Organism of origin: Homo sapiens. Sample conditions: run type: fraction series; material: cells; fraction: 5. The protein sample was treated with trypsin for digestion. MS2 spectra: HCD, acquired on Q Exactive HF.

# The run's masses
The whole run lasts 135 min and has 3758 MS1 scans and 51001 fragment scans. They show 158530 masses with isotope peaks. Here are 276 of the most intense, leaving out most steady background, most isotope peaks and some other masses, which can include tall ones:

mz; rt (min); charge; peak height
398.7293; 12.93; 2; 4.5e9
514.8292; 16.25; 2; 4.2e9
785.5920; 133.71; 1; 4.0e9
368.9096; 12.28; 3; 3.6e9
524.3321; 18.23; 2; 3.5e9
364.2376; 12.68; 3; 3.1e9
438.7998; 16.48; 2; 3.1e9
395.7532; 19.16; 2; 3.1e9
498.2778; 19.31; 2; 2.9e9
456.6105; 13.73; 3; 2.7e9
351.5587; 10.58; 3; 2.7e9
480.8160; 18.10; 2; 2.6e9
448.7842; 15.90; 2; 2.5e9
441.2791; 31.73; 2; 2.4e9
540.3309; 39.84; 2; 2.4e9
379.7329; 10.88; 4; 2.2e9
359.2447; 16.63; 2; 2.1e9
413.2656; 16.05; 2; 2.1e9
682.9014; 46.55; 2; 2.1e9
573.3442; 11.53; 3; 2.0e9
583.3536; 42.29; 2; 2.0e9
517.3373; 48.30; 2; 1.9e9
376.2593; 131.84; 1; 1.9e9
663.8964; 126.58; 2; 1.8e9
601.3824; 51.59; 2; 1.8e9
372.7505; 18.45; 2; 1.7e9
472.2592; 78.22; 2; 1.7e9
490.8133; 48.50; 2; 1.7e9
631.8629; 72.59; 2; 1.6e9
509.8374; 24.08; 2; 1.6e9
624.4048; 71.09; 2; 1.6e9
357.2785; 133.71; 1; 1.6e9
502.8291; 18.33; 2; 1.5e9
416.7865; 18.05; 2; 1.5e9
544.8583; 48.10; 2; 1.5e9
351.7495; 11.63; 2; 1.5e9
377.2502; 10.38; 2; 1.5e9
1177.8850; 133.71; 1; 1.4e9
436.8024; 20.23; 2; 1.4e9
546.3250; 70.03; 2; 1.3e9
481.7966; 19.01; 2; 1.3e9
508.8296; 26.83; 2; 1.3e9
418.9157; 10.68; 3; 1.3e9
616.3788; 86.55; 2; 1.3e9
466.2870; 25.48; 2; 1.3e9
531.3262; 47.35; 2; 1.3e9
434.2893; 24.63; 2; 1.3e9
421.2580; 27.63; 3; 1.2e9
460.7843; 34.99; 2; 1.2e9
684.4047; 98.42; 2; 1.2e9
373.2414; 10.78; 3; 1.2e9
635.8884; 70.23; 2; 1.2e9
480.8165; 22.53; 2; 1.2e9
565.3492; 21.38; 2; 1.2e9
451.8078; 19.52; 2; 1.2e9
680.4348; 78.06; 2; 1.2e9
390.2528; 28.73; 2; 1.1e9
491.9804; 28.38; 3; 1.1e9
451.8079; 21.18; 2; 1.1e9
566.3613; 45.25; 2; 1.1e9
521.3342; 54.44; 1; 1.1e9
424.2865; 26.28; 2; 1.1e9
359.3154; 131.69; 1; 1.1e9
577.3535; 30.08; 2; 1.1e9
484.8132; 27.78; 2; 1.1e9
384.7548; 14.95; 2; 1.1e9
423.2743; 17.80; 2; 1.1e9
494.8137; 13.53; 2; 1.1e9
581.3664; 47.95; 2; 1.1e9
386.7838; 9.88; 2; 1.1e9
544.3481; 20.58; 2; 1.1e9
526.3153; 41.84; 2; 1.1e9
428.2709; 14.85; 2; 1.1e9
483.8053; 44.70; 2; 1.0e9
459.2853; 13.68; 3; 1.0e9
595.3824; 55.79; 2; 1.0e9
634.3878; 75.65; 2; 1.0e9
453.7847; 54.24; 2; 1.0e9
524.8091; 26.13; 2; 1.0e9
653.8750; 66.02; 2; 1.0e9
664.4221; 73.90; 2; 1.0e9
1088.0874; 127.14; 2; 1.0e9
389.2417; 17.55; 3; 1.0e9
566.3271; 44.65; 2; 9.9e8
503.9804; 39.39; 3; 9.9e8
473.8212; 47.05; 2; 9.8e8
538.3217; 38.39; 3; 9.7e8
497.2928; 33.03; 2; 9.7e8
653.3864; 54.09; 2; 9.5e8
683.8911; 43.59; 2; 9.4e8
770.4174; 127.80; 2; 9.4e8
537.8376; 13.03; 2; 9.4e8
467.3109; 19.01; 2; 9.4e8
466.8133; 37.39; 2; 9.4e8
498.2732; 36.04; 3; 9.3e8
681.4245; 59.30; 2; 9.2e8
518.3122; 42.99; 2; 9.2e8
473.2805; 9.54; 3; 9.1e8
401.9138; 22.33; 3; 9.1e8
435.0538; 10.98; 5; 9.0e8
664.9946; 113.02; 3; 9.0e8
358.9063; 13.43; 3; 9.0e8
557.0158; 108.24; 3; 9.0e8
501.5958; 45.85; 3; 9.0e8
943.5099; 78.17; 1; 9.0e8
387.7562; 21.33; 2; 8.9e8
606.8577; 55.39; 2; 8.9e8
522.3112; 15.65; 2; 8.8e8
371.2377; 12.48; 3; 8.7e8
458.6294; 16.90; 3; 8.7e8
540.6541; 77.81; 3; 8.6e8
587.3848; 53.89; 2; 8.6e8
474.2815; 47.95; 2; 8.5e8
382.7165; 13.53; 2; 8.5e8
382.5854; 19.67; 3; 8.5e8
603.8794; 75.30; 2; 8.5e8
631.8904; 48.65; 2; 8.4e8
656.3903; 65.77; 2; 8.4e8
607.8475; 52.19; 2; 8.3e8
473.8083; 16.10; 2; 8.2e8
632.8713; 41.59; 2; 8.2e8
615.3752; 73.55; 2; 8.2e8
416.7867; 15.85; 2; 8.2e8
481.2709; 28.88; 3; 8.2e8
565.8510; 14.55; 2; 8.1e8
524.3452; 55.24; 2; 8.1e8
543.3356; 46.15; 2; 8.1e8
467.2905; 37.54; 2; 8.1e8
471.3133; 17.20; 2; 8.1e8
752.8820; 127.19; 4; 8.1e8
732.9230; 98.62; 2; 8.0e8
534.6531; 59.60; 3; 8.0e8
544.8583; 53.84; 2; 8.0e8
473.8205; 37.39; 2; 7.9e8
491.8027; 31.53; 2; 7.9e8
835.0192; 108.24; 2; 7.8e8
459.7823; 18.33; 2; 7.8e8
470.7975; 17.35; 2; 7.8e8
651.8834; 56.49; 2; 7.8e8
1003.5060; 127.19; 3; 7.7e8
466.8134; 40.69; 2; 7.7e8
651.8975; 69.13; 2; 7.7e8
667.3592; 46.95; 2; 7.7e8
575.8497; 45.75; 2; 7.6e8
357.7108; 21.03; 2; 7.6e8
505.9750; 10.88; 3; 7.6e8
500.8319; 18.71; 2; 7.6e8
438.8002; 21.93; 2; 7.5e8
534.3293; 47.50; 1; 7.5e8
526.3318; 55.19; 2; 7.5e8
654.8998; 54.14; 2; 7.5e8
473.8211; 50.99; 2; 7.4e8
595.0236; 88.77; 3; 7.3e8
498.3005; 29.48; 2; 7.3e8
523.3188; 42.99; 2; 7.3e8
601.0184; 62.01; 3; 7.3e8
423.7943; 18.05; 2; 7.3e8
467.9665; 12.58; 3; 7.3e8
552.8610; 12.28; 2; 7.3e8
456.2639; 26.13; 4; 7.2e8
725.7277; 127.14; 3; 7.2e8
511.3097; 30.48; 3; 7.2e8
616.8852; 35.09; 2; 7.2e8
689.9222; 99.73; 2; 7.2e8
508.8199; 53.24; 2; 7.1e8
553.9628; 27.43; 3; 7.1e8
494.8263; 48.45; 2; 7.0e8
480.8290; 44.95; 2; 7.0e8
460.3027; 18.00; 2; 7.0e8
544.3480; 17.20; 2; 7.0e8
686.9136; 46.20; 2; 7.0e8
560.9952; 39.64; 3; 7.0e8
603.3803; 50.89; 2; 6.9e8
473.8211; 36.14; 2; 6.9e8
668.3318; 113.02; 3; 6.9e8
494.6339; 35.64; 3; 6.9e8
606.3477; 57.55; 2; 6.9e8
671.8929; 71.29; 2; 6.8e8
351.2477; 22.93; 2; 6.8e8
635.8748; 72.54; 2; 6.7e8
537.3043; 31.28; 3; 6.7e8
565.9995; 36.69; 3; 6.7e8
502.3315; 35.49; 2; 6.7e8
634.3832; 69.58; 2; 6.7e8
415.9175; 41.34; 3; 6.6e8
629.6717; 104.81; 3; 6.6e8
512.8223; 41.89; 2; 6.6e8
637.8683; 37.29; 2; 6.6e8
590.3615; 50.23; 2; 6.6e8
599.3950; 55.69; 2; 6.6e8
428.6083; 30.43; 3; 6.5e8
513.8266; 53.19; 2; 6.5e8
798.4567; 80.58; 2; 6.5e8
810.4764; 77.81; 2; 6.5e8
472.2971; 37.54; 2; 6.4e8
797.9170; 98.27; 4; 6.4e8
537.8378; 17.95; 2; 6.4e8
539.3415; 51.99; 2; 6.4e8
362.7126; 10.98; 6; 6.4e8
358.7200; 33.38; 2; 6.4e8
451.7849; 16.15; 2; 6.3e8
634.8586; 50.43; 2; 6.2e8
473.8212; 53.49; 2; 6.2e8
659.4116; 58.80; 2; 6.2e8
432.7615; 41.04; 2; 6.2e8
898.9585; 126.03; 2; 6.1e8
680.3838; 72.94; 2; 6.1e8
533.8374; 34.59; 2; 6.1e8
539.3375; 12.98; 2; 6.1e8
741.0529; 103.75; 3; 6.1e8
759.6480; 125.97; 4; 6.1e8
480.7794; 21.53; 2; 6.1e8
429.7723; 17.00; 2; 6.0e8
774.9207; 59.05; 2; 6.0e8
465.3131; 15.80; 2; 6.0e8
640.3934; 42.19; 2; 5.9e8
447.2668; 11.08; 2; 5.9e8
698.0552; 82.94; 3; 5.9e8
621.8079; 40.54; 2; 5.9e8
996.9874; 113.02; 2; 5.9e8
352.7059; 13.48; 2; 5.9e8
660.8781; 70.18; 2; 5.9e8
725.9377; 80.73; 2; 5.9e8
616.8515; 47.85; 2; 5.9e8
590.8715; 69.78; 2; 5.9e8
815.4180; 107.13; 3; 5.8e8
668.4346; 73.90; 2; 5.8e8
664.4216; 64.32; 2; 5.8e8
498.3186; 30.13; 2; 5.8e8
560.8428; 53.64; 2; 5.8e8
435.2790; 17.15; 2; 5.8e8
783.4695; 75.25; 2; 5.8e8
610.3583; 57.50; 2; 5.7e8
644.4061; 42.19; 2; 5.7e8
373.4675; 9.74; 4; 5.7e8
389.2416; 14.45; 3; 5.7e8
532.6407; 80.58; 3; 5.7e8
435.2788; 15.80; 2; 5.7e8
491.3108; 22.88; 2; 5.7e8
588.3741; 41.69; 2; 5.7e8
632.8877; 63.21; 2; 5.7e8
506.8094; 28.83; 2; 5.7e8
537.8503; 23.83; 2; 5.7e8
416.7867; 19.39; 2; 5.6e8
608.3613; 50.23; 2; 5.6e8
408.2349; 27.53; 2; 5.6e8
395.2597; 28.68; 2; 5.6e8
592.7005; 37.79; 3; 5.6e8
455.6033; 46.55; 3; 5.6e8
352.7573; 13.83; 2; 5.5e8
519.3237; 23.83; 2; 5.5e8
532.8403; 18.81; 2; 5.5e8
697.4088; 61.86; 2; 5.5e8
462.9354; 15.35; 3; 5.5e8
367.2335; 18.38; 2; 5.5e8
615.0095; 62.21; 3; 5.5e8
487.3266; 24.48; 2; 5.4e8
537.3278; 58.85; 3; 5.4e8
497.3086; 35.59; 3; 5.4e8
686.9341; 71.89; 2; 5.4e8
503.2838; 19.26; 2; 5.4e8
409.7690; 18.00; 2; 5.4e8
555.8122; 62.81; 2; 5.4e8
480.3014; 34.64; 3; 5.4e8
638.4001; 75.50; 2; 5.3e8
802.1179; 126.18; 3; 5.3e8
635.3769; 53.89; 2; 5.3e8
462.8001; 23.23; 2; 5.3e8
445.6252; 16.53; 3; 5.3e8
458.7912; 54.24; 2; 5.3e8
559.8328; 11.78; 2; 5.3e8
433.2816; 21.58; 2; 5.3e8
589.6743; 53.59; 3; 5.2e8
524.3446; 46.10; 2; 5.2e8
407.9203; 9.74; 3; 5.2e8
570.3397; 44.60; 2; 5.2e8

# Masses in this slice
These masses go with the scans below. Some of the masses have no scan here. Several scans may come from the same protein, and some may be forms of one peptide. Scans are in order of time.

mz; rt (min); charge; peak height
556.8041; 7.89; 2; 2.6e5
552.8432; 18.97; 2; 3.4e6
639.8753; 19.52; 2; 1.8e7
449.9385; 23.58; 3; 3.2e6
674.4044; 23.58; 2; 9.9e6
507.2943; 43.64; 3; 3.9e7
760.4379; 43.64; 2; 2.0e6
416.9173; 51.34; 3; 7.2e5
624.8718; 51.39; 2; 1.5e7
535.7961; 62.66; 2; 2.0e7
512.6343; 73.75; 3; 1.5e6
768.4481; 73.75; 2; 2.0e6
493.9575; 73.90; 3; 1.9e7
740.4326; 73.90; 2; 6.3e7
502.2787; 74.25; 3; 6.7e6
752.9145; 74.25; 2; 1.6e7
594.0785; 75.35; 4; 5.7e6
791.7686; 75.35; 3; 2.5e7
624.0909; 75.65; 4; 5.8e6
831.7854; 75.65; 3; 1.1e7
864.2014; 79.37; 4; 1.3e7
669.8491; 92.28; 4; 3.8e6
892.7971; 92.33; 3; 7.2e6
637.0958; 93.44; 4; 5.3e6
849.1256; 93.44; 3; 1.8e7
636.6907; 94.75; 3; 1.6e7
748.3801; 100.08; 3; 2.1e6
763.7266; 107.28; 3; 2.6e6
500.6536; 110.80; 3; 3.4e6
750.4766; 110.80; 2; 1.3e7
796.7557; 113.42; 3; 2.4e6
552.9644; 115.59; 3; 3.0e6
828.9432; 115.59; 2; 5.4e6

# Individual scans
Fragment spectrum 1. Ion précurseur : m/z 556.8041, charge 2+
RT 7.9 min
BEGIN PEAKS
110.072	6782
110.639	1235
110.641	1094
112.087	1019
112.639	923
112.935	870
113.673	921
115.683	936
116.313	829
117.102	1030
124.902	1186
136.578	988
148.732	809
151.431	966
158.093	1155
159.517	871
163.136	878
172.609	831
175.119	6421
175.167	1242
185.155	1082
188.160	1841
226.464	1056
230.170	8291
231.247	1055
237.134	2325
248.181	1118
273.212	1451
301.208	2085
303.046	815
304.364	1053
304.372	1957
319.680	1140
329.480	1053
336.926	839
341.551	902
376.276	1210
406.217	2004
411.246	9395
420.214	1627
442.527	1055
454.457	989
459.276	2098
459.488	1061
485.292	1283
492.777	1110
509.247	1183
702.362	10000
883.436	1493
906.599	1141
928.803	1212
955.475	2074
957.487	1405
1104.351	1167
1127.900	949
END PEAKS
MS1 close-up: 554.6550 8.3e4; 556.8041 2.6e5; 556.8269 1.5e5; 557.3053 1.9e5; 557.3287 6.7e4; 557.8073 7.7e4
Fragment annotation: 110.072: H immonium | 112.087: R-NH3 immonium | 158.093: y1-NH3 | 175.119: y1 | 230.170: cleaved tag | 237.134: internal-HV | 273.212: a1 | 301.208: b1 | 411.246: y3 | 420.214: b6^2 | 459.276: b3 | 509.247: y4-NH3 | 702.362: b5
Possible identities:
* (+229.16)-AASQDHVR (0.55)
* something else (0.45)
Protein: Nitric oxide synthase-interacting protein (NOSIP, Q9Y314), if the peptide is right

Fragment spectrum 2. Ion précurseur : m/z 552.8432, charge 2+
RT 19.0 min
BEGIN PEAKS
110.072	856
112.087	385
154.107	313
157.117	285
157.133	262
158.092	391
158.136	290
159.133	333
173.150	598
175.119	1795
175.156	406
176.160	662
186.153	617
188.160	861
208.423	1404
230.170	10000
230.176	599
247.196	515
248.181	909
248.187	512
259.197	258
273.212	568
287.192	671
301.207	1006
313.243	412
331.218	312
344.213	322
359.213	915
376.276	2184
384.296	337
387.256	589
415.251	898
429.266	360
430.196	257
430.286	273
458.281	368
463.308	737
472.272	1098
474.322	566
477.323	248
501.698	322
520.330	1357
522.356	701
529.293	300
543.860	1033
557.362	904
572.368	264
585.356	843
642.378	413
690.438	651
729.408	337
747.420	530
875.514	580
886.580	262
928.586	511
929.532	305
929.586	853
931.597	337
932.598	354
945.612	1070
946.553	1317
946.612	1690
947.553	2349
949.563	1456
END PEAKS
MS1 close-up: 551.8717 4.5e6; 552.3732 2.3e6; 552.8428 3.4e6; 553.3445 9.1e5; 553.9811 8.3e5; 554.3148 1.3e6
Fragment annotation: 230.170: cleaved tag | 259.197: a1 | 287.192: b1 | 376.276: y1 | 387.256: a2 | 415.251: b2 | 463.308: y2 | 472.272: b3 | 520.330: y3 | 557.362: a4 | 585.356: b4 | 642.378: b5 | 690.438: y5 | 729.408: b6
Possible identities:
* (+229.16)-GQGIGSK(+229.16) (0.99)
Protein: Thialysine N-epsilon-acetyltransferase (SAT2, Q96F10)

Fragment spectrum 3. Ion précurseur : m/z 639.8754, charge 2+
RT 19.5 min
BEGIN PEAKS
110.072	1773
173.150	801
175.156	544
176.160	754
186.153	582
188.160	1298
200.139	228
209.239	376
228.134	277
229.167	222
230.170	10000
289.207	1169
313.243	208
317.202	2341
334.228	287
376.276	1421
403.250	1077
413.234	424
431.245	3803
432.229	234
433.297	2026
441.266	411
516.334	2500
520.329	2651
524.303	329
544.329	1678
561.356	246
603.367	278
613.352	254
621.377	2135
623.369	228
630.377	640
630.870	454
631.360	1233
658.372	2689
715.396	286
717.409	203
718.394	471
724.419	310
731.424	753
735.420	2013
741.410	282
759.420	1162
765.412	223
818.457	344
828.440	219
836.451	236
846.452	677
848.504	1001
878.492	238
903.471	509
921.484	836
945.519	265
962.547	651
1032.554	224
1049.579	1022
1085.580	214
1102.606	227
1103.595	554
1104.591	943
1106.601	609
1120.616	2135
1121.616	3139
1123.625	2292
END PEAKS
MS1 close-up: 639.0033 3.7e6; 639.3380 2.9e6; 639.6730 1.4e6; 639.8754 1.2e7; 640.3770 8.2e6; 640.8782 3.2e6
Fragment annotation: 200.139: internal-NL-CO | 228.134: internal-NL | 230.170: cleaved tag | 289.207: a1 | 317.202: b1 | 376.276: y1 | 403.250: a2 | 413.234: b2-H2O | 431.245: b2 | 433.297: y2 | 516.334: a3 | 520.329: y3 | 544.329: b3 | 603.367: y4-H2O | 621.377: y4 | 630.377: a4 | 630.870: precursor-H2O^2 | 631.360: precursor-NH3^2 | 658.372: b4 | 717.409: y5-H2O | 718.394: y5-NH3 | 731.424: a5 | 735.420: y5 | 741.410: b5-H2O | 759.420: b5 | 818.457: a6 | 828.440: b6-H2O | 846.452: b6 | 848.504: y6 | 903.471: b7 | 945.519: y7-NH3 | 962.547: y7
Possible identities:
* (+229.16)-SNLNTSGK(+229.16) (0.99)
Protein: CCR4-NOT transcription complex subunit 2 (CNOT2, Q9NZN8)

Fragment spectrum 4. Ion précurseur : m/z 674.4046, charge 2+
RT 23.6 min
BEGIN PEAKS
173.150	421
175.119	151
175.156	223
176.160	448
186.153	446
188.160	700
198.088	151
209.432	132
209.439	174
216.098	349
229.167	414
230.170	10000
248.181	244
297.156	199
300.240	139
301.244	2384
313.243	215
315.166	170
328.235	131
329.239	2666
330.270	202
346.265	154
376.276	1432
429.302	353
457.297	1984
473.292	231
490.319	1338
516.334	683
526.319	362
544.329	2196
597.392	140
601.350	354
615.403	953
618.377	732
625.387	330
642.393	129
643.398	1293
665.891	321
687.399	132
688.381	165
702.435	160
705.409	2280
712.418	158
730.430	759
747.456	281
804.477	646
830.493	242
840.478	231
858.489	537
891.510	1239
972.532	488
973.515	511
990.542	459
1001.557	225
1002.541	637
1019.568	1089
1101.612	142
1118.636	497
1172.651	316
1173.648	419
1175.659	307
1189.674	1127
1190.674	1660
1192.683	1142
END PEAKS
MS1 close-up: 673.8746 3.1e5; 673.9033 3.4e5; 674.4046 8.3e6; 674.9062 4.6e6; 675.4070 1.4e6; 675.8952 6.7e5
Fragment annotation: 198.088: internal-QS-H2O | 216.098: internal-QS | 230.170: cleaved tag | 297.156: internal-QSV-H2O | 301.244: a1 | 315.166: internal-QSV | 329.239: b1 | 376.276: y1 | 429.302: a2 | 457.297: b2 | 473.292: y2-NH3 | 490.319: y2 | 516.334: a3 | 526.319: b3-H2O | 544.329: b3 | 601.350: y3-NH3 | 615.403: a4 | 618.377: y3 | 625.387: b4-H2O | 643.398: b4 | 665.891: precursor-NH3^2 | 687.399: y4-H2O | 688.381: y4-NH3 | 702.435: a5 | 705.409: y4 | 712.418: b5-H2O | 730.430: b5 | 804.477: y5 | 830.493: a6 | 840.478: b6-H2O | 858.489: b6 | 891.510: y6 | 972.532: b7 | 1001.557: y7-H2O | 1002.541: y7-NH3 | 1019.568: y7
Possible identities:
* (+229.16)-VQSVSQNK(+229.16) (0.99)
Protein: U3 small nucleolar RNA-associated protein NOL7 (NOL7, Q9UMY1)

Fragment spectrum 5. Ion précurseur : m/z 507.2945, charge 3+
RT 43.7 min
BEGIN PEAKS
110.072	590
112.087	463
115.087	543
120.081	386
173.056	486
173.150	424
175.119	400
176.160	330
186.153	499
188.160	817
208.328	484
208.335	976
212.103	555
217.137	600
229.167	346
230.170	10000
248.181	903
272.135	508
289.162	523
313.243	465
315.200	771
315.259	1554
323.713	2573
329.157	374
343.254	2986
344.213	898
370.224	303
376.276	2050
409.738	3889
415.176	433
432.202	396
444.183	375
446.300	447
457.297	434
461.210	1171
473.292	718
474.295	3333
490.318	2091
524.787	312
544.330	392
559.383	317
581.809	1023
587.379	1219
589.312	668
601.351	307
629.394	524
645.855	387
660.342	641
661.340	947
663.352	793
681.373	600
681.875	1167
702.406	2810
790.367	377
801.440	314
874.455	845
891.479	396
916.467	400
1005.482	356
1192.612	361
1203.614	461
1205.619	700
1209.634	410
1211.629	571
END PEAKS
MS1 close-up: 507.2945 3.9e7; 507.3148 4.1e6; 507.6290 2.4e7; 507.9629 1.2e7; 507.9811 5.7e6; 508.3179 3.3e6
Fragment annotation: 112.087: R-NH3 immonium | 173.056: internal-DG | 230.170: cleaved tag | 272.135: internal-DR | 315.200: y3-NH3^2 | 315.259: a1 | 323.713: y3^2 | 329.157: internal-GDR | 343.254: b1 | 376.276: y1 | 409.738: y5^2 | 444.183: internal-DGDR | 446.300: a2 | 473.292: y2-NH3 | 474.295: b2 | 490.318: y2 | 559.383: a3 | 587.379: b3 | 589.312: y8^2 | 629.394: y3-NH3 | 702.406: b4 | 801.440: y5-NH3 | 874.455: b6 | 916.467: y6-NH3
Possible identities:
* (+229.16)-LMLDGDRNK(+229.16) (0.99)
Protein: Plastin-3 (PLS3, P13797)

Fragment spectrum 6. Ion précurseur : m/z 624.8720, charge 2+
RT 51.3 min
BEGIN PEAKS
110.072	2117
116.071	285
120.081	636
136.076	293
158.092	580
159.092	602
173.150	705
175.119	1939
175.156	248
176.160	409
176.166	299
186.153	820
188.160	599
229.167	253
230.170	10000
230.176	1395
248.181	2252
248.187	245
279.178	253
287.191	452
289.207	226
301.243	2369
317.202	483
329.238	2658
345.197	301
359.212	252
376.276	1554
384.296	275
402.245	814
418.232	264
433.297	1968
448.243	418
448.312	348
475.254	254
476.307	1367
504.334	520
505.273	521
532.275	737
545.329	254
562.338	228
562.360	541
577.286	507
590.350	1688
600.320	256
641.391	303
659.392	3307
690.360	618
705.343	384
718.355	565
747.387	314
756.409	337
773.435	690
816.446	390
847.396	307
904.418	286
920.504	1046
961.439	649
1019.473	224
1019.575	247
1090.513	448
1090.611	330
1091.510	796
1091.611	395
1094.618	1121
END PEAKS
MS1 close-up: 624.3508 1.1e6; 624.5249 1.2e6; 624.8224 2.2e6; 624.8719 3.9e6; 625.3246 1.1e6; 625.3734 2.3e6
Fragment annotation: 120.081: F immonium | 230.170: cleaved tag | 301.243: a1 | 329.238: b1 | 376.276: y1 | 433.297: y2 | 448.312: a2 | 476.307: b2 | 562.338: y3 | 562.360: a3 | 590.350: b3 | 659.392: y4 | 756.409: y5-NH3 | 773.435: y5 | 816.446: b5 | 920.504: y6
Possible identities:
* (+229.16)-VFNPEGK(+229.16) (0.99)
Protein: General transcription factor 3C polypeptide 4 (GTF3C4, Q9UKN8)

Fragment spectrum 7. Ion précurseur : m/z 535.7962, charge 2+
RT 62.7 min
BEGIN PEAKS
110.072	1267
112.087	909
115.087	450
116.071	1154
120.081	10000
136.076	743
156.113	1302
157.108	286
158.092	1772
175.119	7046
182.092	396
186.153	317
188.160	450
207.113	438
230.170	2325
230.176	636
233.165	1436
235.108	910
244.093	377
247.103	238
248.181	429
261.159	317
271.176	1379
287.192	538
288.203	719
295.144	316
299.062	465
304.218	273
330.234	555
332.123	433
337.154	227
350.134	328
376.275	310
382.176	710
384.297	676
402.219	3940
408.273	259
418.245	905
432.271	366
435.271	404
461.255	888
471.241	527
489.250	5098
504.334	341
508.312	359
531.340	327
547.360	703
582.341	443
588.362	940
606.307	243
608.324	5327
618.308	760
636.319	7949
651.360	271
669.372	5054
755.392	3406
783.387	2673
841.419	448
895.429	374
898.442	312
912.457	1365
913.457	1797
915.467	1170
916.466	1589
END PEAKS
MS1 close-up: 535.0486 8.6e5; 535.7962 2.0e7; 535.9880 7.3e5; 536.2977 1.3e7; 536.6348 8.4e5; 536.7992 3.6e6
Fragment annotation: 112.087: R-NH3 immonium | 120.081: F immonium | 157.108: y1-H2O | 158.092: y1-NH3 | 175.119: y1 | 207.113: internal-SF-CO | 230.170: cleaved tag | 233.165: internal-FI-CO | 235.108: internal-SF | 261.159: internal-FI | 271.176: y2-NH3 | 287.192: b1 | 288.203: y2 | 295.144: internal-FF | 332.123: internal-DSF-H2O | 350.134: internal-DSF | 382.176: internal-SFF | 402.219: b2 | 418.245: y3-NH3 | 435.271: y3 | 461.255: a3 | 471.241: b3-H2O | 489.250: b3 | 582.341: y4 | 608.324: a4 | 618.308: b4-H2O | 636.319: b4 | 651.360: y5-H2O | 669.372: y5 | 755.392: a5 | 783.387: b5
Possible identities:
* (+229.16)-GDSFFIR (0.99)
Protein: Tight junction protein 2 (TJP2, Q9UDY2)

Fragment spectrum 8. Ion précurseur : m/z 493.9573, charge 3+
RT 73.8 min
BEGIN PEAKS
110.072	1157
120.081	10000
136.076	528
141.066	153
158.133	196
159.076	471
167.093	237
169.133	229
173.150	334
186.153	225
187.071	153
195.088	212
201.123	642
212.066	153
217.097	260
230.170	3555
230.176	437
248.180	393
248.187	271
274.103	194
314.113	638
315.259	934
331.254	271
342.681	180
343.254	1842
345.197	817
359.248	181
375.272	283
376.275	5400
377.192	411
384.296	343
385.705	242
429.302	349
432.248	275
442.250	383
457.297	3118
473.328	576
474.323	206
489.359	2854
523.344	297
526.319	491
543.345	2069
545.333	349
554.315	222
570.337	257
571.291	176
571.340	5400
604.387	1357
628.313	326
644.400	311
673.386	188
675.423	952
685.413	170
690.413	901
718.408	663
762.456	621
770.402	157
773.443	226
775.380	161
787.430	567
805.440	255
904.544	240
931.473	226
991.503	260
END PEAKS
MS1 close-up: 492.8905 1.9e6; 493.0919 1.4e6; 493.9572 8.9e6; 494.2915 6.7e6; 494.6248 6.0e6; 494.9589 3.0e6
Fragment annotation: 120.081: F immonium | 141.066: internal-SA-H2O | 159.076: internal-SA | 187.071: internal-AD | 230.170: cleaved tag | 274.103: internal-SAD | 315.259: a1 | 343.254: b1 | 359.248: y1-NH3 | 376.275: y1 | 429.302: a2 | 457.297: b2 | 489.359: y2 | 543.345: a3 | 554.315: b3-NH3 | 571.340: b3 | 604.387: y3 | 675.423: y4 | 690.413: a4 | 718.408: b4 | 762.456: y5 | 787.430: b5-H2O | 805.440: b5 | 991.503: b7
Possible identities:
* (+229.16)-INNFSADIK(+229.16) (0.99)
Protein: Plastin-3 (PLS3, P13797)

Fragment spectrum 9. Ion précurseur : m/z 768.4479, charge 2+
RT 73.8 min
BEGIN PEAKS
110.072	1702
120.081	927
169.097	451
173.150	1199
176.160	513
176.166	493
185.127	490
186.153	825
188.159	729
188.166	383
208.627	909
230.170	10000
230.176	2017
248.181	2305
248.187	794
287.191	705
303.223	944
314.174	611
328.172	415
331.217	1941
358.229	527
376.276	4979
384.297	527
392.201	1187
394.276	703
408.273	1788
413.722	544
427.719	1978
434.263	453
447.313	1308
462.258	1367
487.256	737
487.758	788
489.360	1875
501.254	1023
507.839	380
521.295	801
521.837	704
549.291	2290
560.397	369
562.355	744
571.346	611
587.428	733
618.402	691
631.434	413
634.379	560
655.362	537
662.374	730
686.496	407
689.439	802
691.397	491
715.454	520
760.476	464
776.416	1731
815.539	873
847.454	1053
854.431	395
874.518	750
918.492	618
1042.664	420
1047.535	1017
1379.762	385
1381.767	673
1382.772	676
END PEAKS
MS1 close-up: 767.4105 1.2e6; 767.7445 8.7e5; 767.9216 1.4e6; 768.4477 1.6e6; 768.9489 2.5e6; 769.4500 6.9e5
Fragment annotation: 230.170: cleaved tag | 303.223: a1 | 331.217: b1 | 376.276: y1 | 434.263: a2 | 462.258: b2 | 489.360: y2 | 521.295: a3 | 549.291: b3 | 618.402: y3 | 634.379: a4 | 662.374: b4 | 689.439: y4 | 760.476: y5 | 776.416: b5 | 847.454: b6 | 874.518: y6 | 918.492: b7 | 1047.535: b8
Possible identities:
* (+229.16)-TMSINAAELK(+229.16) (0.99)
Protein: Protein virilizer homolog (VIRMA, Q69YN4)

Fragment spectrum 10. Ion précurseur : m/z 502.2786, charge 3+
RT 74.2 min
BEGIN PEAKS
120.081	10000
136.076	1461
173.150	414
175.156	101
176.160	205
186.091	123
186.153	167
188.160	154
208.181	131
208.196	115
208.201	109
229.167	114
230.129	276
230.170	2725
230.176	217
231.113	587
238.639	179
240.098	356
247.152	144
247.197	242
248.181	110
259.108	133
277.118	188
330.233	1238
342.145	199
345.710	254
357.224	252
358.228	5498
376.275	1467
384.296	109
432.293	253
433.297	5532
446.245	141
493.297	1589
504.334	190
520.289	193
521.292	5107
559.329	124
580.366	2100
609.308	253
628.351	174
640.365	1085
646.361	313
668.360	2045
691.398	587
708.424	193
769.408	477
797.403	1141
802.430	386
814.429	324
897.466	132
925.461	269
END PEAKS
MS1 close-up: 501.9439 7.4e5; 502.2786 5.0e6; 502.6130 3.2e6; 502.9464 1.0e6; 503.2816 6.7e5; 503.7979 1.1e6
Fragment annotation: 120.081: F immonium | 136.076: Y immonium | 230.170: cleaved tag | 259.108: internal-FE-H2O | 277.118: internal-FE | 330.233: a1 | 358.228: b1 | 376.275: y1 | 433.297: y2 | 493.297: a2 | 521.292: b2 | 580.366: y3 | 640.365: a3 | 668.360: b3 | 691.398: y4-NH3 | 708.424: y4 | 769.408: a4 | 797.403: b4 | 897.466: a5 | 925.461: b5
Possible identities:
* (+229.16)-QYFEQFGK(+229.16) (0.99)
Protein: RNA-binding protein Musashi homolog 2 (MSI2, Q96DH6) (or a close relative)

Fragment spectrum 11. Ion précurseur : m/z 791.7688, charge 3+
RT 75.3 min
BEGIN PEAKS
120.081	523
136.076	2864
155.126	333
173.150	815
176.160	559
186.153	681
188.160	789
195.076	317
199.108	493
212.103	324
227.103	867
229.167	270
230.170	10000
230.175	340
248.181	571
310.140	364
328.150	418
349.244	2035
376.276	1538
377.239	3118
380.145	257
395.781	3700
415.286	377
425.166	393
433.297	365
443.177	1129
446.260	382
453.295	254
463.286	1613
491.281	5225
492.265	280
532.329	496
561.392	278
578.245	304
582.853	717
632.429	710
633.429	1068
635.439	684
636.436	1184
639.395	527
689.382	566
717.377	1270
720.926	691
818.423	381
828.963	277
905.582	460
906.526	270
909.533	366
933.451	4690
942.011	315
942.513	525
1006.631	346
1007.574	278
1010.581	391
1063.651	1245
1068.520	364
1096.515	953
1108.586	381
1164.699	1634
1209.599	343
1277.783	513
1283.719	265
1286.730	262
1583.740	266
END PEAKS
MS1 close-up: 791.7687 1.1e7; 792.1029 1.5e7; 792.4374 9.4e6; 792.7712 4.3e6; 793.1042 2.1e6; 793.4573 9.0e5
Fragment annotation: 120.081: F immonium | 136.076: Y immonium | 199.108: internal-PE-CO | 212.103: internal-NP | 227.103: internal-PE | 230.170: cleaved tag | 310.140: internal-PET-H2O | 328.150: internal-PET | 349.244: a1 | 376.276: y1 | 377.239: b1 | 380.145: internal-TDY | 395.781: y3^2 | 415.286: internal-GK(+229.16) | 443.177: internal-PETD | 453.295: y4^2 | 463.286: a2 | 491.281: b2 | 532.329: y6^2 | 582.853: y7^2 | 639.395: y8^2 | 689.382: a4 | 717.377: b4 | 720.926: y9^2 | 818.423: b5 | 828.963: y11^2 | 905.582: y4 | 933.451: b6 | 942.011: y13^2 | 942.513: y13^2 isotope | 1006.631: y5 | 1063.651: y6 | 1068.520: a7 | 1096.515: b7 | 1164.699: y7 | 1209.599: b8 | 1277.783: y8 | 1583.740: b12
Possible identities:
* (+229.16)-FNPETDYLTGTDGK(+229.16)K(+229.16) (0.98)
Protein: Aconitate hydratase, mitochondrial (ACO2, Q99798)

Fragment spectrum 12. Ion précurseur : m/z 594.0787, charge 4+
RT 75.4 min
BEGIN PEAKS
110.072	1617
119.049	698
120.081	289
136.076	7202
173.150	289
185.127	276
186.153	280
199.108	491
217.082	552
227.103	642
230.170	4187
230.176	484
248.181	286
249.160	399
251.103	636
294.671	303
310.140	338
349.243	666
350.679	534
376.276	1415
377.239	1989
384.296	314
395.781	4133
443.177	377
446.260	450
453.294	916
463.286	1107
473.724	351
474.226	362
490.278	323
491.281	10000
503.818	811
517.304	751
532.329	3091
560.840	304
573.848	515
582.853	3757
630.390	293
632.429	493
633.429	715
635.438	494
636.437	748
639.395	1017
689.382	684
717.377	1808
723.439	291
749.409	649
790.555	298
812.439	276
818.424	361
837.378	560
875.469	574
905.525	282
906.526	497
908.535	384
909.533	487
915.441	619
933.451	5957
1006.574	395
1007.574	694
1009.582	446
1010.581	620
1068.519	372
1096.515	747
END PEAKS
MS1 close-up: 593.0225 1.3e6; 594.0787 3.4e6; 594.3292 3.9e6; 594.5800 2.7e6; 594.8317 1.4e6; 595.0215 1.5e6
The same neutral mass as scan 11, in a different charge state and at about the same time. Shared peaks include that scan's b6, b7, y1, y3^2, y4^2, y6^2, y7^2 and y8^2.
Fragment annotation: 120.081: F immonium | 136.076: Y immonium | 199.108: internal-PE-CO | 217.082: internal-TD | 227.103: internal-PE | 230.170: cleaved tag | 349.243: a1 | 376.276: y1 | 377.239: b1 | 395.781: y3^2 | 443.177: internal-PETD | 453.294: y4^2 | 463.286: a2 | 491.281: b2 | 503.818: y5^2 | 532.329: y6^2 | 573.848: y7-H2O^2 | 582.853: y7^2 | 630.390: y8-H2O^2 | 639.395: y8^2 | 689.382: a4 | 717.377: b4 | 790.555: y3 | 818.424: b5 | 915.441: b6-H2O | 933.451: b6 | 1068.519: a7 | 1096.515: b7
Possible identities:
* (+229.16)-FNPETDYLTGTDGK(+229.16)K(+229.16) (0.99)
Protein: Aconitate hydratase, mitochondrial (ACO2, Q99798)

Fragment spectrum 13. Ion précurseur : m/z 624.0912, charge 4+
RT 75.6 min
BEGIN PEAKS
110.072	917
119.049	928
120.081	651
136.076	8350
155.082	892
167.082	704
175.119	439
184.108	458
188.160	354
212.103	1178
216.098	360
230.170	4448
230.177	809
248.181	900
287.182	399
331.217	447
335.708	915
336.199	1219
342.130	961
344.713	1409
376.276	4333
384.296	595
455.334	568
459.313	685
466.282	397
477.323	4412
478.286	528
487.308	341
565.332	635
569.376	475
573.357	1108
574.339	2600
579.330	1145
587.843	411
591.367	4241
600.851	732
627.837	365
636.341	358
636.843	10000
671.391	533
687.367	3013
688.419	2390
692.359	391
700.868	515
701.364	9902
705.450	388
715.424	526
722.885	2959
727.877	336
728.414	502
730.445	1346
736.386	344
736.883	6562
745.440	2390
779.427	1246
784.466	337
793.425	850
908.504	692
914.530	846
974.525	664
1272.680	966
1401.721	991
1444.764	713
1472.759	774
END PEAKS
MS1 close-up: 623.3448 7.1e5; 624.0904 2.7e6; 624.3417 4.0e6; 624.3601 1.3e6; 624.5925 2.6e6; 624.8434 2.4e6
Fragment annotation: 120.081: F immonium | 136.076: Y immonium | 155.082: internal-GP | 184.108: internal-PN-CO | 212.103: internal-PN | 216.098: internal-NT | 230.170: cleaved tag | 287.182: y3-H2O^2 | 331.217: b1 | 335.708: y4-H2O^2 | 336.199: y4-NH3^2 | 342.130: internal-PED | 344.713: y4^2 | 376.276: y1 | 459.313: y2-H2O | 466.282: b6^2 | 477.323: y2 | 478.286: b2 | 573.357: b3-H2O | 574.339: y3-NH3 | 579.330: b8^2 | 591.367: b3 | 627.837: b9-H2O^2 | 636.843: b9^2 | 671.391: y4-NH3 | 688.419: y4 | 692.359: b10-H2O^2 | 701.364: b10^2 | 727.877: b11-H2O^2 | 728.414: y5-NH3 | 730.445: b4-NH3 | 736.883: b11^2 | 745.440: y5 | 793.425: b12^2 | 908.504: y6 | 914.530: b6-NH3 | 1272.680: b9 | 1401.721: b10 | 1444.764: a11 | 1472.759: b11
Possible identities:
* (+229.16)-TFLRPSPEDEAIYGPNTK(+229.16) (0.99)
Protein: Tight junction protein 2 (TJP2, Q9UDY2)

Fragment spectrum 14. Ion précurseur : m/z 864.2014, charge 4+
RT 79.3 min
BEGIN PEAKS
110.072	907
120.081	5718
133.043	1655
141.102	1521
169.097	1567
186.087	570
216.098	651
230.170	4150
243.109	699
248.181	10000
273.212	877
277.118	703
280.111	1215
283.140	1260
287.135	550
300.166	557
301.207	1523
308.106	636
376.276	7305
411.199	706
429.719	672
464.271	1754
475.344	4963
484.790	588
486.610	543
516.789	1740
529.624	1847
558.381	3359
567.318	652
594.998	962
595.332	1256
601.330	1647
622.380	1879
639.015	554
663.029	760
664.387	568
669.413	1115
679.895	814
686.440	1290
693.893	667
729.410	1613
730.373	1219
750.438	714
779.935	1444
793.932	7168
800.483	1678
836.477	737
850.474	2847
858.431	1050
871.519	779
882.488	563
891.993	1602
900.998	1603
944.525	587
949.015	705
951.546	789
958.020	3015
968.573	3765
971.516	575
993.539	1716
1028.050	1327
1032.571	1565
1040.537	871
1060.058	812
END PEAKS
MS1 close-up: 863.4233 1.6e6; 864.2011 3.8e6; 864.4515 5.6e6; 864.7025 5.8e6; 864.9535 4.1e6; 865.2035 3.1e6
Fragment annotation: no ion series assigned
Possible identities: none found

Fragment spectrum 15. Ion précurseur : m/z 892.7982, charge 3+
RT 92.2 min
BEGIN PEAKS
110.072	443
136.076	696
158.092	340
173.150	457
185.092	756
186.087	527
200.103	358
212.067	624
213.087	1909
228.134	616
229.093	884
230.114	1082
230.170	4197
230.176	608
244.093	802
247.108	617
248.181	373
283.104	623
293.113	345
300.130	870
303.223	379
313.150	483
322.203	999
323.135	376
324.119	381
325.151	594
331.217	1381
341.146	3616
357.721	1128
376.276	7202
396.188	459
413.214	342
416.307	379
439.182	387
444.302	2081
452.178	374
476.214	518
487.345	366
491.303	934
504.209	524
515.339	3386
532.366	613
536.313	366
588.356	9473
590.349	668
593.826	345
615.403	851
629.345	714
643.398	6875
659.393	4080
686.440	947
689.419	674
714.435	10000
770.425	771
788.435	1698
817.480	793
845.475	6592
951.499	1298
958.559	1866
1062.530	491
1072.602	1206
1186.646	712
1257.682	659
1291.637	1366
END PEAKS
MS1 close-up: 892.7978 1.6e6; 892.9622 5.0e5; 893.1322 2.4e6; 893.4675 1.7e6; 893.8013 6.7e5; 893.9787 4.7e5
Fragment annotation: 136.076: Y immonium | 158.092: internal-NA-CO | 185.092: internal-PD-CO | 186.087: internal-NA | 200.103: internal-AQ | 213.087: internal-PD | 228.134: internal-LN | 229.093: internal-NN | 230.170: cleaved tag | 244.093: internal-DQ | 293.113: internal-YE | 300.130: internal-NNA | 303.223: a1 | 331.217: b1 | 341.146: internal-QPD | 376.276: y1 | 413.214: internal-LNNA | 416.307: a2 | 444.302: b2 | 487.345: a3 | 491.303: y2 | 504.209: internal-PDQY | 515.339: b3 | 588.356: y3 | 615.403: a4 | 643.398: b4 | 659.393: y4 | 686.440: a5 | 714.435: b5 | 770.425: y5-H2O | 788.435: y5 | 817.480: a6 | 845.475: b6 | 951.499: y6 | 958.559: b7 | 1062.530: y7-NH3 | 1072.602: b8 | 1186.646: b9 | 1257.682: b10 | 1291.637: y9
Possible identities:
* (+229.16)-TLAQAMLNNAQPDQYEAPDK(+229.16) (0.99)
Protein: Transportin-1 (TNPO1, Q92973)

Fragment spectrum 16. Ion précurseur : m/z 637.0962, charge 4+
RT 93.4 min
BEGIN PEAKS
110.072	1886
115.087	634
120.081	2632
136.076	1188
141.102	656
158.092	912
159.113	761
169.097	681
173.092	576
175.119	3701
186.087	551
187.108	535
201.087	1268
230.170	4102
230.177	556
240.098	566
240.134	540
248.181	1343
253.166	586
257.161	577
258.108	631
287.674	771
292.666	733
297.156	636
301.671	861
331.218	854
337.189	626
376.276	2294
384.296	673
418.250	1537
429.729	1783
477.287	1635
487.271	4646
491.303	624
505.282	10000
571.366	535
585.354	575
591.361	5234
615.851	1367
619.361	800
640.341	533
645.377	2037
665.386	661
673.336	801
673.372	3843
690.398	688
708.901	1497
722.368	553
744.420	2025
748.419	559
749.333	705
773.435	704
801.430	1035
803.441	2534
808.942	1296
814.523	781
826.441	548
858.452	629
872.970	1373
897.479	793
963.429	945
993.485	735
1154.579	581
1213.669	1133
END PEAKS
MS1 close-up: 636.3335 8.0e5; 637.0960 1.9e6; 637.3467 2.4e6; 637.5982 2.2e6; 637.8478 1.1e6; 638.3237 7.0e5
Fragment annotation: 120.081: F immonium | 141.102: internal-PA-CO | 158.092: y1-NH3 | 159.113: internal-SV-CO | 169.097: internal-PA | 173.092: internal-AE-CO | 175.119: y1 | 186.087: internal-QG | 187.108: internal-SV | 201.087: internal-AE | 230.170: cleaved tag | 240.098: internal-GAE-H2O | 257.161: y2-NH3 | 258.108: internal-GAE | 287.674: y5-NH3^2 | 297.156: internal-PAQ | 331.218: b1 | 418.250: b2 | 477.287: a3 | 487.271: b3-H2O | 505.282: b3 | 591.361: y5 | 615.851: y11^2 | 645.377: a5 | 665.386: y12^2 | 673.372: b5 | 708.901: y13^2 | 744.420: y14^2 | 773.435: a6 | 801.430: b6 | 803.441: y7 | 808.942: y15^2 | 858.452: b7 | 872.970: y17^2 | 1213.669: y11-NH3
Possible identities:
* (+229.16)-TSSPAQGAEASVSALRPDLGFVR (0.99)
Protein: Plasmolipin (PLLP, Q9Y342)

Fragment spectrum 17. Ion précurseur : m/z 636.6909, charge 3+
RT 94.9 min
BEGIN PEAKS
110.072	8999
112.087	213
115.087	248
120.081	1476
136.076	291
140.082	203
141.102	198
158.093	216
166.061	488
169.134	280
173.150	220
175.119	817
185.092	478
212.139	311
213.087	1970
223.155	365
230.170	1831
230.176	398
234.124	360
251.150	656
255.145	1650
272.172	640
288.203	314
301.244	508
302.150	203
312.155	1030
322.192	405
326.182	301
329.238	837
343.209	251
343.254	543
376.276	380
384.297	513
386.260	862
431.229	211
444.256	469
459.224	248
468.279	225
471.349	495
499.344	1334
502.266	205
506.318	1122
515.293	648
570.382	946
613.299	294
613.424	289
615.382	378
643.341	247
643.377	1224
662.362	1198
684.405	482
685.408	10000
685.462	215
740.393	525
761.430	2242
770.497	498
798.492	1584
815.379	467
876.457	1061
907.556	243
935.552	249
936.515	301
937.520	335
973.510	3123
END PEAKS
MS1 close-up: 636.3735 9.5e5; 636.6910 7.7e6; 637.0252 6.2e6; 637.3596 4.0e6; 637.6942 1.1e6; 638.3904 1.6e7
Fragment annotation: 110.072: H immonium | 112.087: R-NH3 immonium | 120.081: F immonium | 158.093: y1-NH3 | 175.119: y1 | 185.092: internal-PD-CO | 213.087: internal-PD | 223.155: internal-LH-CO | 230.170: cleaved tag | 251.150: internal-LH | 255.145: y2-NH3 | 272.172: y2 | 301.244: a1 | 312.155: internal-PDV | 326.182: y3-NH3 | 329.238: b1 | 343.209: y3 | 386.260: b2 | 444.256: y4 | 459.224: internal-PDVF | 468.279: b7^2 | 471.349: a3 | 499.344: b3 | 515.293: y5 | 570.382: b4 | 662.362: y6 | 685.408: b5 | 761.430: y7 | 770.497: a6 | 798.492: b6 | 876.457: y8 | 907.556: a7 | 935.552: b7 | 973.510: y9
Possible identities:
* (+229.16)-VGLADLHPDVFATAPR (0.99)
Protein: Large ribosomal subunit protein uL4m (MRPL4, Q9BYD3)

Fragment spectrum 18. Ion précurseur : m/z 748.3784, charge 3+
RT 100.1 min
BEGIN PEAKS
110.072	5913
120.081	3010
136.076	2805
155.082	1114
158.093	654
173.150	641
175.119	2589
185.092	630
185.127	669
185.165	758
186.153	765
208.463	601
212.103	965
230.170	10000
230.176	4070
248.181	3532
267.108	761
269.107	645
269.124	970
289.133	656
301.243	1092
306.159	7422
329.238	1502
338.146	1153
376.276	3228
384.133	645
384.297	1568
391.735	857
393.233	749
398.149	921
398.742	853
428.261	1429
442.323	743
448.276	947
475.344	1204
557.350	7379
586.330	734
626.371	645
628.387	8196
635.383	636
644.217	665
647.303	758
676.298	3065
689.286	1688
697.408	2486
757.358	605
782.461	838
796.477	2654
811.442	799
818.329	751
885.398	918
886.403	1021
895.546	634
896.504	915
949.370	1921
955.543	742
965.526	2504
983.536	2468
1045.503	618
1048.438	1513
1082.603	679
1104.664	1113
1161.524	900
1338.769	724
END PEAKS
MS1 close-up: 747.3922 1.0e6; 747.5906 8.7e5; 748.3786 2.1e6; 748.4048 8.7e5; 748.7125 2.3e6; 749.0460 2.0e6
Fragment annotation: 110.072: H immonium | 155.082: internal-PG | 158.093: y1-NH3 | 175.119: y1 | 212.103: internal-PGG | 230.170: cleaved tag | 267.108: internal-EH | 269.107: internal-HM | 269.124: internal-PGGG | 289.133: y2-NH3 | 301.243: a1 | 306.159: y2 | 329.238: b1 | 384.133: internal-HMD | 398.149: internal-MEH | 442.323: b2 | 557.350: b3 | 628.387: b4 | 689.286: y5 | 782.461: b6 | 818.329: y6 | 896.504: b8 | 949.370: y7 | 955.543: a9 | 965.526: b9-H2O | 983.536: b9 | 1048.438: y8 | 1082.603: b10 | 1161.524: y9
Possible identities:
* (+229.16)-VLDAPGGGSVLVMEHMDMR (0.99)
Protein: Ketosamine-3-kinase (FN3KRP, Q9HA64)

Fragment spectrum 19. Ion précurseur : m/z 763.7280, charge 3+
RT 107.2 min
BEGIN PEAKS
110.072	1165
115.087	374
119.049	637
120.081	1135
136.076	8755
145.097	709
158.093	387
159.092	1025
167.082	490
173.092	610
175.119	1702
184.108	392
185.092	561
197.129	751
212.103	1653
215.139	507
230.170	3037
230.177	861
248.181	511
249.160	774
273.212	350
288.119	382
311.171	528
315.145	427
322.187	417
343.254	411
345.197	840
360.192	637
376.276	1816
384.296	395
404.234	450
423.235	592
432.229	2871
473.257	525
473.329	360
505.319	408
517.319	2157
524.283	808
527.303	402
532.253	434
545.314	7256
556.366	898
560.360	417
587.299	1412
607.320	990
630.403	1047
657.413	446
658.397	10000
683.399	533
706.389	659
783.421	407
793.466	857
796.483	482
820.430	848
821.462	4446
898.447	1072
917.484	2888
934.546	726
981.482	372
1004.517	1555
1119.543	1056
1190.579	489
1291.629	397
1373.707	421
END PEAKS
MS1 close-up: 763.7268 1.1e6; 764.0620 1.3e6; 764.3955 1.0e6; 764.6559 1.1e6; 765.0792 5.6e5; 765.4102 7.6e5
Fragment annotation: 120.081: F immonium | 136.076: Y immonium | 145.097: internal-TA-CO | 158.093: y1-NH3 | 167.082: internal-SP-H2O | 173.092: internal-TA | 175.119: y1 | 184.108: internal-PN-CO | 185.092: internal-SP | 197.129: internal-LT-H2O | 212.103: internal-PN | 215.139: internal-LT | 230.170: cleaved tag | 288.119: internal-TAD | 311.171: internal-PNV | 322.187: y2 | 345.197: b1 | 404.234: a2 | 423.235: y3 | 432.229: b2 | 517.319: a3 | 524.283: y4 | 527.303: b3-H2O | 545.314: b3 | 607.320: y5-CH4SO | 630.403: a4 | 658.397: b4 | 706.389: y6-CH4SO | 793.466: a5 | 820.430: y7-CH4SO | 821.462: b5 | 917.484: y8-CH4SO | 934.546: b6 | 981.482: y8 | 1004.517: y9-CH4SO | 1119.543: y10-CH4SO | 1190.579: y11-CH4SO | 1291.629: y12-CH4SO
Possible identities:
* (+229.16)-DSIIYLTADSPNVM(+15.99)TTFR (0.99)
Protein: tRNA methyltransferase 10 homolog C (TRMT10C, Q7L0Y3)

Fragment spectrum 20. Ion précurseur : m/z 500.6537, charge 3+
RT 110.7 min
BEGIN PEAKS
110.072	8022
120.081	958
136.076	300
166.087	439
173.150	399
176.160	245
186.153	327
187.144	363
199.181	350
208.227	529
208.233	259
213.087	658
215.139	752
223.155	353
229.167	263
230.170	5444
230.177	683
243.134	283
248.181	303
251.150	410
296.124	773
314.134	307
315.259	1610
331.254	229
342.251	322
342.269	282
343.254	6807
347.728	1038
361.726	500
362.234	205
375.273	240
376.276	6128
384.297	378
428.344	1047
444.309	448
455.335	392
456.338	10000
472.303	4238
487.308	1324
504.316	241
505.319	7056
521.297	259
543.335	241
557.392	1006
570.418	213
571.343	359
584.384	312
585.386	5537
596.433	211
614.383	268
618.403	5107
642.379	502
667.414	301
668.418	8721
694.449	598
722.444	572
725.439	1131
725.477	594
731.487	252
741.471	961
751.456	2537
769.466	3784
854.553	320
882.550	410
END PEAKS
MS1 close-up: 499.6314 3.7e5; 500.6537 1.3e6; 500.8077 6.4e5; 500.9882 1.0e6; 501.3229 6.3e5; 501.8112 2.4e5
Fragment annotation: 187.144: internal-TI-CO | 213.087: internal-PD | 215.139: internal-TI | 230.170: cleaved tag | 243.134: internal-LE | 296.124: internal-PDT-H2O | 314.134: internal-PDT | 315.259: a1 | 343.254: b1 | 376.276: y1 | 428.344: a2 | 456.338: b2 | 487.308: y2-H2O | 505.319: y2 | 618.403: y3 | 668.418: b4 | 731.487: y4 | 741.471: a5 | 751.456: b5-H2O | 769.466: b5 | 854.553: a6 | 882.550: b6
Possible identities:
* (+229.16)-LLPDTILEK(+229.16) (0.99)
Protein: U3 small nucleolar RNA-associated protein NOL7 (NOL7, Q9UMY1)

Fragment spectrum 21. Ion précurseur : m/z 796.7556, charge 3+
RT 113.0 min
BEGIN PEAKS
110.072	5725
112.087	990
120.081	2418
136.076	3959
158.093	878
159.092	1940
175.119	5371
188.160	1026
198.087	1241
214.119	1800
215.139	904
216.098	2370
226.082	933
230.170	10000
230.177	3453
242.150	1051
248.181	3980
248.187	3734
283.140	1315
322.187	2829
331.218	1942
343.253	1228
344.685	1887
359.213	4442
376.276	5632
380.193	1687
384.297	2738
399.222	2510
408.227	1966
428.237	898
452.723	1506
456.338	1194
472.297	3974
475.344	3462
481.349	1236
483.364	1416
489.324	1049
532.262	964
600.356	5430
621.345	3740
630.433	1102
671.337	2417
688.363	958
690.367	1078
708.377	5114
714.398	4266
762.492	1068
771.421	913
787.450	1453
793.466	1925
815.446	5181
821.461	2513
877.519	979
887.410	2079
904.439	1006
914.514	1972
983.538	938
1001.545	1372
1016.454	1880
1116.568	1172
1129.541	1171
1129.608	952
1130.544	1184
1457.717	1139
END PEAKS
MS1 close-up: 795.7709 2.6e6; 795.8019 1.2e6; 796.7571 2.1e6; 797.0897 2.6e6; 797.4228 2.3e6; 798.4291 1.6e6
Fragment annotation: 112.087: R-NH3 immonium | 158.093: y1-NH3 | 159.092: W immonium | 175.119: y1 | 230.170: cleaved tag | 331.218: y2 | 344.685: y5^2 | 359.213: b1 | 428.237: y3-NH3 | 452.723: y7^2 | 472.297: b2 | 600.356: b3 | 671.337: y5-NH3 | 688.363: y5 | 714.398: b4 | 787.450: a5 | 815.446: b5 | 887.410: y7-NH3 | 904.439: y7 | 914.514: b6 | 983.538: b7-H2O | 1001.545: b7 | 1016.454: y8-NH3 | 1129.541: y9-NH3 | 1129.608: b8 | 1130.544: y9-NH3 isotope | 1457.717: y12-NH3
Possible identities:
* (+229.16)-ELQNTVSQLLESEGWNRR (0.99)
Protein: tRNA methyltransferase 10 homolog C (TRMT10C, Q7L0Y3)

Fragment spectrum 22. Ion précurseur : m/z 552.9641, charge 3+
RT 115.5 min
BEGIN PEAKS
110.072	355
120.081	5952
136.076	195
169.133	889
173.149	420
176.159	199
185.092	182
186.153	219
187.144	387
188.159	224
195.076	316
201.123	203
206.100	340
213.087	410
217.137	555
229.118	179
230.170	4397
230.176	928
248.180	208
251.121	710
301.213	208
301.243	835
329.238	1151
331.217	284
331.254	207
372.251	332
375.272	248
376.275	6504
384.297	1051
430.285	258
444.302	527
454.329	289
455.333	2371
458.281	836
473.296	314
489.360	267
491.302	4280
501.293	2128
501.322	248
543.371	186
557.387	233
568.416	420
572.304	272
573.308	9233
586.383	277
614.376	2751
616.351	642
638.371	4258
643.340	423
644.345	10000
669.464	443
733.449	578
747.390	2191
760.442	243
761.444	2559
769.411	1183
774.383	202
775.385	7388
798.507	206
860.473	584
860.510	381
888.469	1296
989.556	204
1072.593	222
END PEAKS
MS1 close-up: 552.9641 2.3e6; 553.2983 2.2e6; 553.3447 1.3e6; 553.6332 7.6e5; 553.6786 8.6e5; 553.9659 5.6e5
Fragment annotation: 120.081: F immonium | 230.170: cleaved tag | 301.243: a1 | 329.238: b1 | 376.275: y1 | 430.285: a2 | 458.281: b2 | 473.296: y2-H2O | 491.302: y2 | 573.308: b3 | 616.351: a4 | 638.371: y3 | 644.345: b4 | 747.390: a5 | 769.411: y4 | 775.385: b5 | 860.473: a6 | 888.469: b6
Possible identities:
* (+229.16)-VEDAMLMFDK(+229.16) (0.99)
Protein: RNA-binding protein Musashi homolog 2 (MSI2, Q96DH6)

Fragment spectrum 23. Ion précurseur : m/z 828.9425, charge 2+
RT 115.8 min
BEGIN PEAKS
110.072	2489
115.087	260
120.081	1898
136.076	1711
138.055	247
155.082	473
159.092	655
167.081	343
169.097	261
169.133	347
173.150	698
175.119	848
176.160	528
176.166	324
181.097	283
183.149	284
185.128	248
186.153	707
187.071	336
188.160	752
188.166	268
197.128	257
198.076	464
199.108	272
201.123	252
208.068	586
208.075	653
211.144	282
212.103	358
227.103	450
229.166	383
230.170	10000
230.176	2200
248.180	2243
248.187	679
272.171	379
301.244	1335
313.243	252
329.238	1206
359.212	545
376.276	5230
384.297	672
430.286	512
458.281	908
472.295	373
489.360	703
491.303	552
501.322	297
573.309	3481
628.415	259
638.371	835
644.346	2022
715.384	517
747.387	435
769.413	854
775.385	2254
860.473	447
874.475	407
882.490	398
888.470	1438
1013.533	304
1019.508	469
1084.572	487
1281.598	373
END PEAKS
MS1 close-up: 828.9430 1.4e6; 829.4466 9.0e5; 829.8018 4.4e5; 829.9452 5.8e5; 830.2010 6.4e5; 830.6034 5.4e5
The same neutral mass as scan 22, in a different charge state and at about the same time. The peaks in common include scan 22's b3, b4, b5, b6, y1, y2, y3 and y4.
Fragment annotation: 120.081: F immonium | 187.071: internal-DA | 230.170: cleaved tag | 301.244: a1 | 329.238: b1 | 376.276: y1 | 430.286: a2 | 458.281: b2 | 491.303: y2 | 573.309: b3 | 638.371: y3 | 644.346: b4 | 747.387: a5 | 769.413: y4 | 775.385: b5 | 860.473: a6 | 882.490: y5 | 888.470: b6 | 1013.533: y6 | 1019.508: b7 | 1084.572: y7 | 1281.598: b9
Possible identities:
* (+229.16)-VEDAMLMFDK(+229.16) (0.99)
Protein: RNA-binding protein Musashi homolog 2 (MSI2, Q96DH6)

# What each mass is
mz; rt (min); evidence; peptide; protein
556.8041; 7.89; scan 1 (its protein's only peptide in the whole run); (+229.16)-AASQDHVR (uncertain); NOSIP, if the peptide is right (rests on one peptide)
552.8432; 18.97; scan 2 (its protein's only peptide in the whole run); (+229.16)-GQGIGSK(+229.16); SAT2 (rests on one peptide)
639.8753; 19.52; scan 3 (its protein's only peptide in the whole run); (+229.16)-SNLNTSGK(+229.16); CNOT2 (rests on one peptide)
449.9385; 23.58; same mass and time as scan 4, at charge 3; (+229.16)-VQSVSQNK(+229.16); NOL7
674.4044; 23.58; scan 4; (+229.16)-VQSVSQNK(+229.16); NOL7
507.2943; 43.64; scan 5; (+229.16)-LMLDGDRNK(+229.16); PLS3
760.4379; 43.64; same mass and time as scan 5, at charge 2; (+229.16)-LMLDGDRNK(+229.16); PLS3
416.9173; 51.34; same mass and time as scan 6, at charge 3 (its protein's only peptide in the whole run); (+229.16)-VFNPEGK(+229.16); GTF3C4 (rests on one peptide)
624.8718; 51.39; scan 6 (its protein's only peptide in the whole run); (+229.16)-VFNPEGK(+229.16); GTF3C4 (rests on one peptide)
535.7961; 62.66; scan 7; (+229.16)-GDSFFIR; TJP2
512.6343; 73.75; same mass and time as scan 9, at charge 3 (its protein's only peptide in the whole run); (+229.16)-TMSINAAELK(+229.16); VIRMA (rests on one peptide)
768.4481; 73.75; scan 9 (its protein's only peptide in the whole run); (+229.16)-TMSINAAELK(+229.16); VIRMA (rests on one peptide)
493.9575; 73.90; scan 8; (+229.16)-INNFSADIK(+229.16); PLS3
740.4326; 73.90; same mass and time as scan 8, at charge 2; (+229.16)-INNFSADIK(+229.16); PLS3
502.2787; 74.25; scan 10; (+229.16)-QYFEQFGK(+229.16); MSI2 (or a close relative)
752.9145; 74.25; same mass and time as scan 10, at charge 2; (+229.16)-QYFEQFGK(+229.16); MSI2 (or a close relative)
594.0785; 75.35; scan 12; (+229.16)-FNPETDYLTGTDGK(+229.16)K(+229.16); ACO2
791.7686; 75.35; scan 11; (+229.16)-FNPETDYLTGTDGK(+229.16)K(+229.16); ACO2
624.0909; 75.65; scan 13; (+229.16)-TFLRPSPEDEAIYGPNTK(+229.16); TJP2
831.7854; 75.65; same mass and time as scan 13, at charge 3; (+229.16)-TFLRPSPEDEAIYGPNTK(+229.16); TJP2
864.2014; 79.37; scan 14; unlabelled; -
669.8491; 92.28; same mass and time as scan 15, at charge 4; (+229.16)-TLAQAMLNNAQPDQYEAPDK(+229.16); TNPO1
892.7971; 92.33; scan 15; (+229.16)-TLAQAMLNNAQPDQYEAPDK(+229.16); TNPO1
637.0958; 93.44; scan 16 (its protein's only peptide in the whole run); (+229.16)-TSSPAQGAEASVSALRPDLGFVR; PLLP (rests on one peptide)
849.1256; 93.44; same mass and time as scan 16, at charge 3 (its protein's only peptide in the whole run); (+229.16)-TSSPAQGAEASVSALRPDLGFVR; PLLP (rests on one peptide)
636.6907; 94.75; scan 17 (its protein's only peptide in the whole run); (+229.16)-VGLADLHPDVFATAPR; MRPL4 (rests on one peptide)
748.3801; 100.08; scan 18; (+229.16)-VLDAPGGGSVLVMEHMDMR; FN3KRP
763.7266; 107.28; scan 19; (+229.16)-DSIIYLTADSPNVM(+15.99)TTFR; TRMT10C
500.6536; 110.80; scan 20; (+229.16)-LLPDTILEK(+229.16); NOL7
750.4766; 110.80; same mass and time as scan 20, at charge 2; (+229.16)-LLPDTILEK(+229.16); NOL7
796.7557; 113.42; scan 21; (+229.16)-ELQNTVSQLLESEGWNRR; TRMT10C
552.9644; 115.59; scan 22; (+229.16)-VEDAMLMFDK(+229.16); MSI2
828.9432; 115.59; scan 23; (+229.16)-VEDAMLMFDK(+229.16); MSI2

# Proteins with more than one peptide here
- Scans 4 and 20: 2 peptides of U3 small nucleolar RNA-associated protein NOL7 (NOL7, Q9UMY1). These scans cover residues 113-121 and 163-170 of its 257 residues.
- Scans 5 and 8: 2 peptides of Plastin-3 (PLS3, P13797). These scans cover residues 60-68 and 289-297 of its 630 residues.
- Scans 7 and 13: 2 peptides of Tight junction protein 2 (TJP2, Q9UDY2). These scans cover residues 494-511 and 604-610 of its 1190 residues.
- Scans 10, 22 and 23: 2 peptides of RNA-binding protein Musashi homolog 2 (MSI2, Q96DH6). These scans cover residues 128-145 of its 328 residues. 1 of the peptides could also come from a close relative.
- Scans 19 and 21: 2 peptides of tRNA methyltransferase 10 homolog C (TRMT10C, Q7L0Y3). These scans cover residues 219-236 and 285-302 of its 403 residues.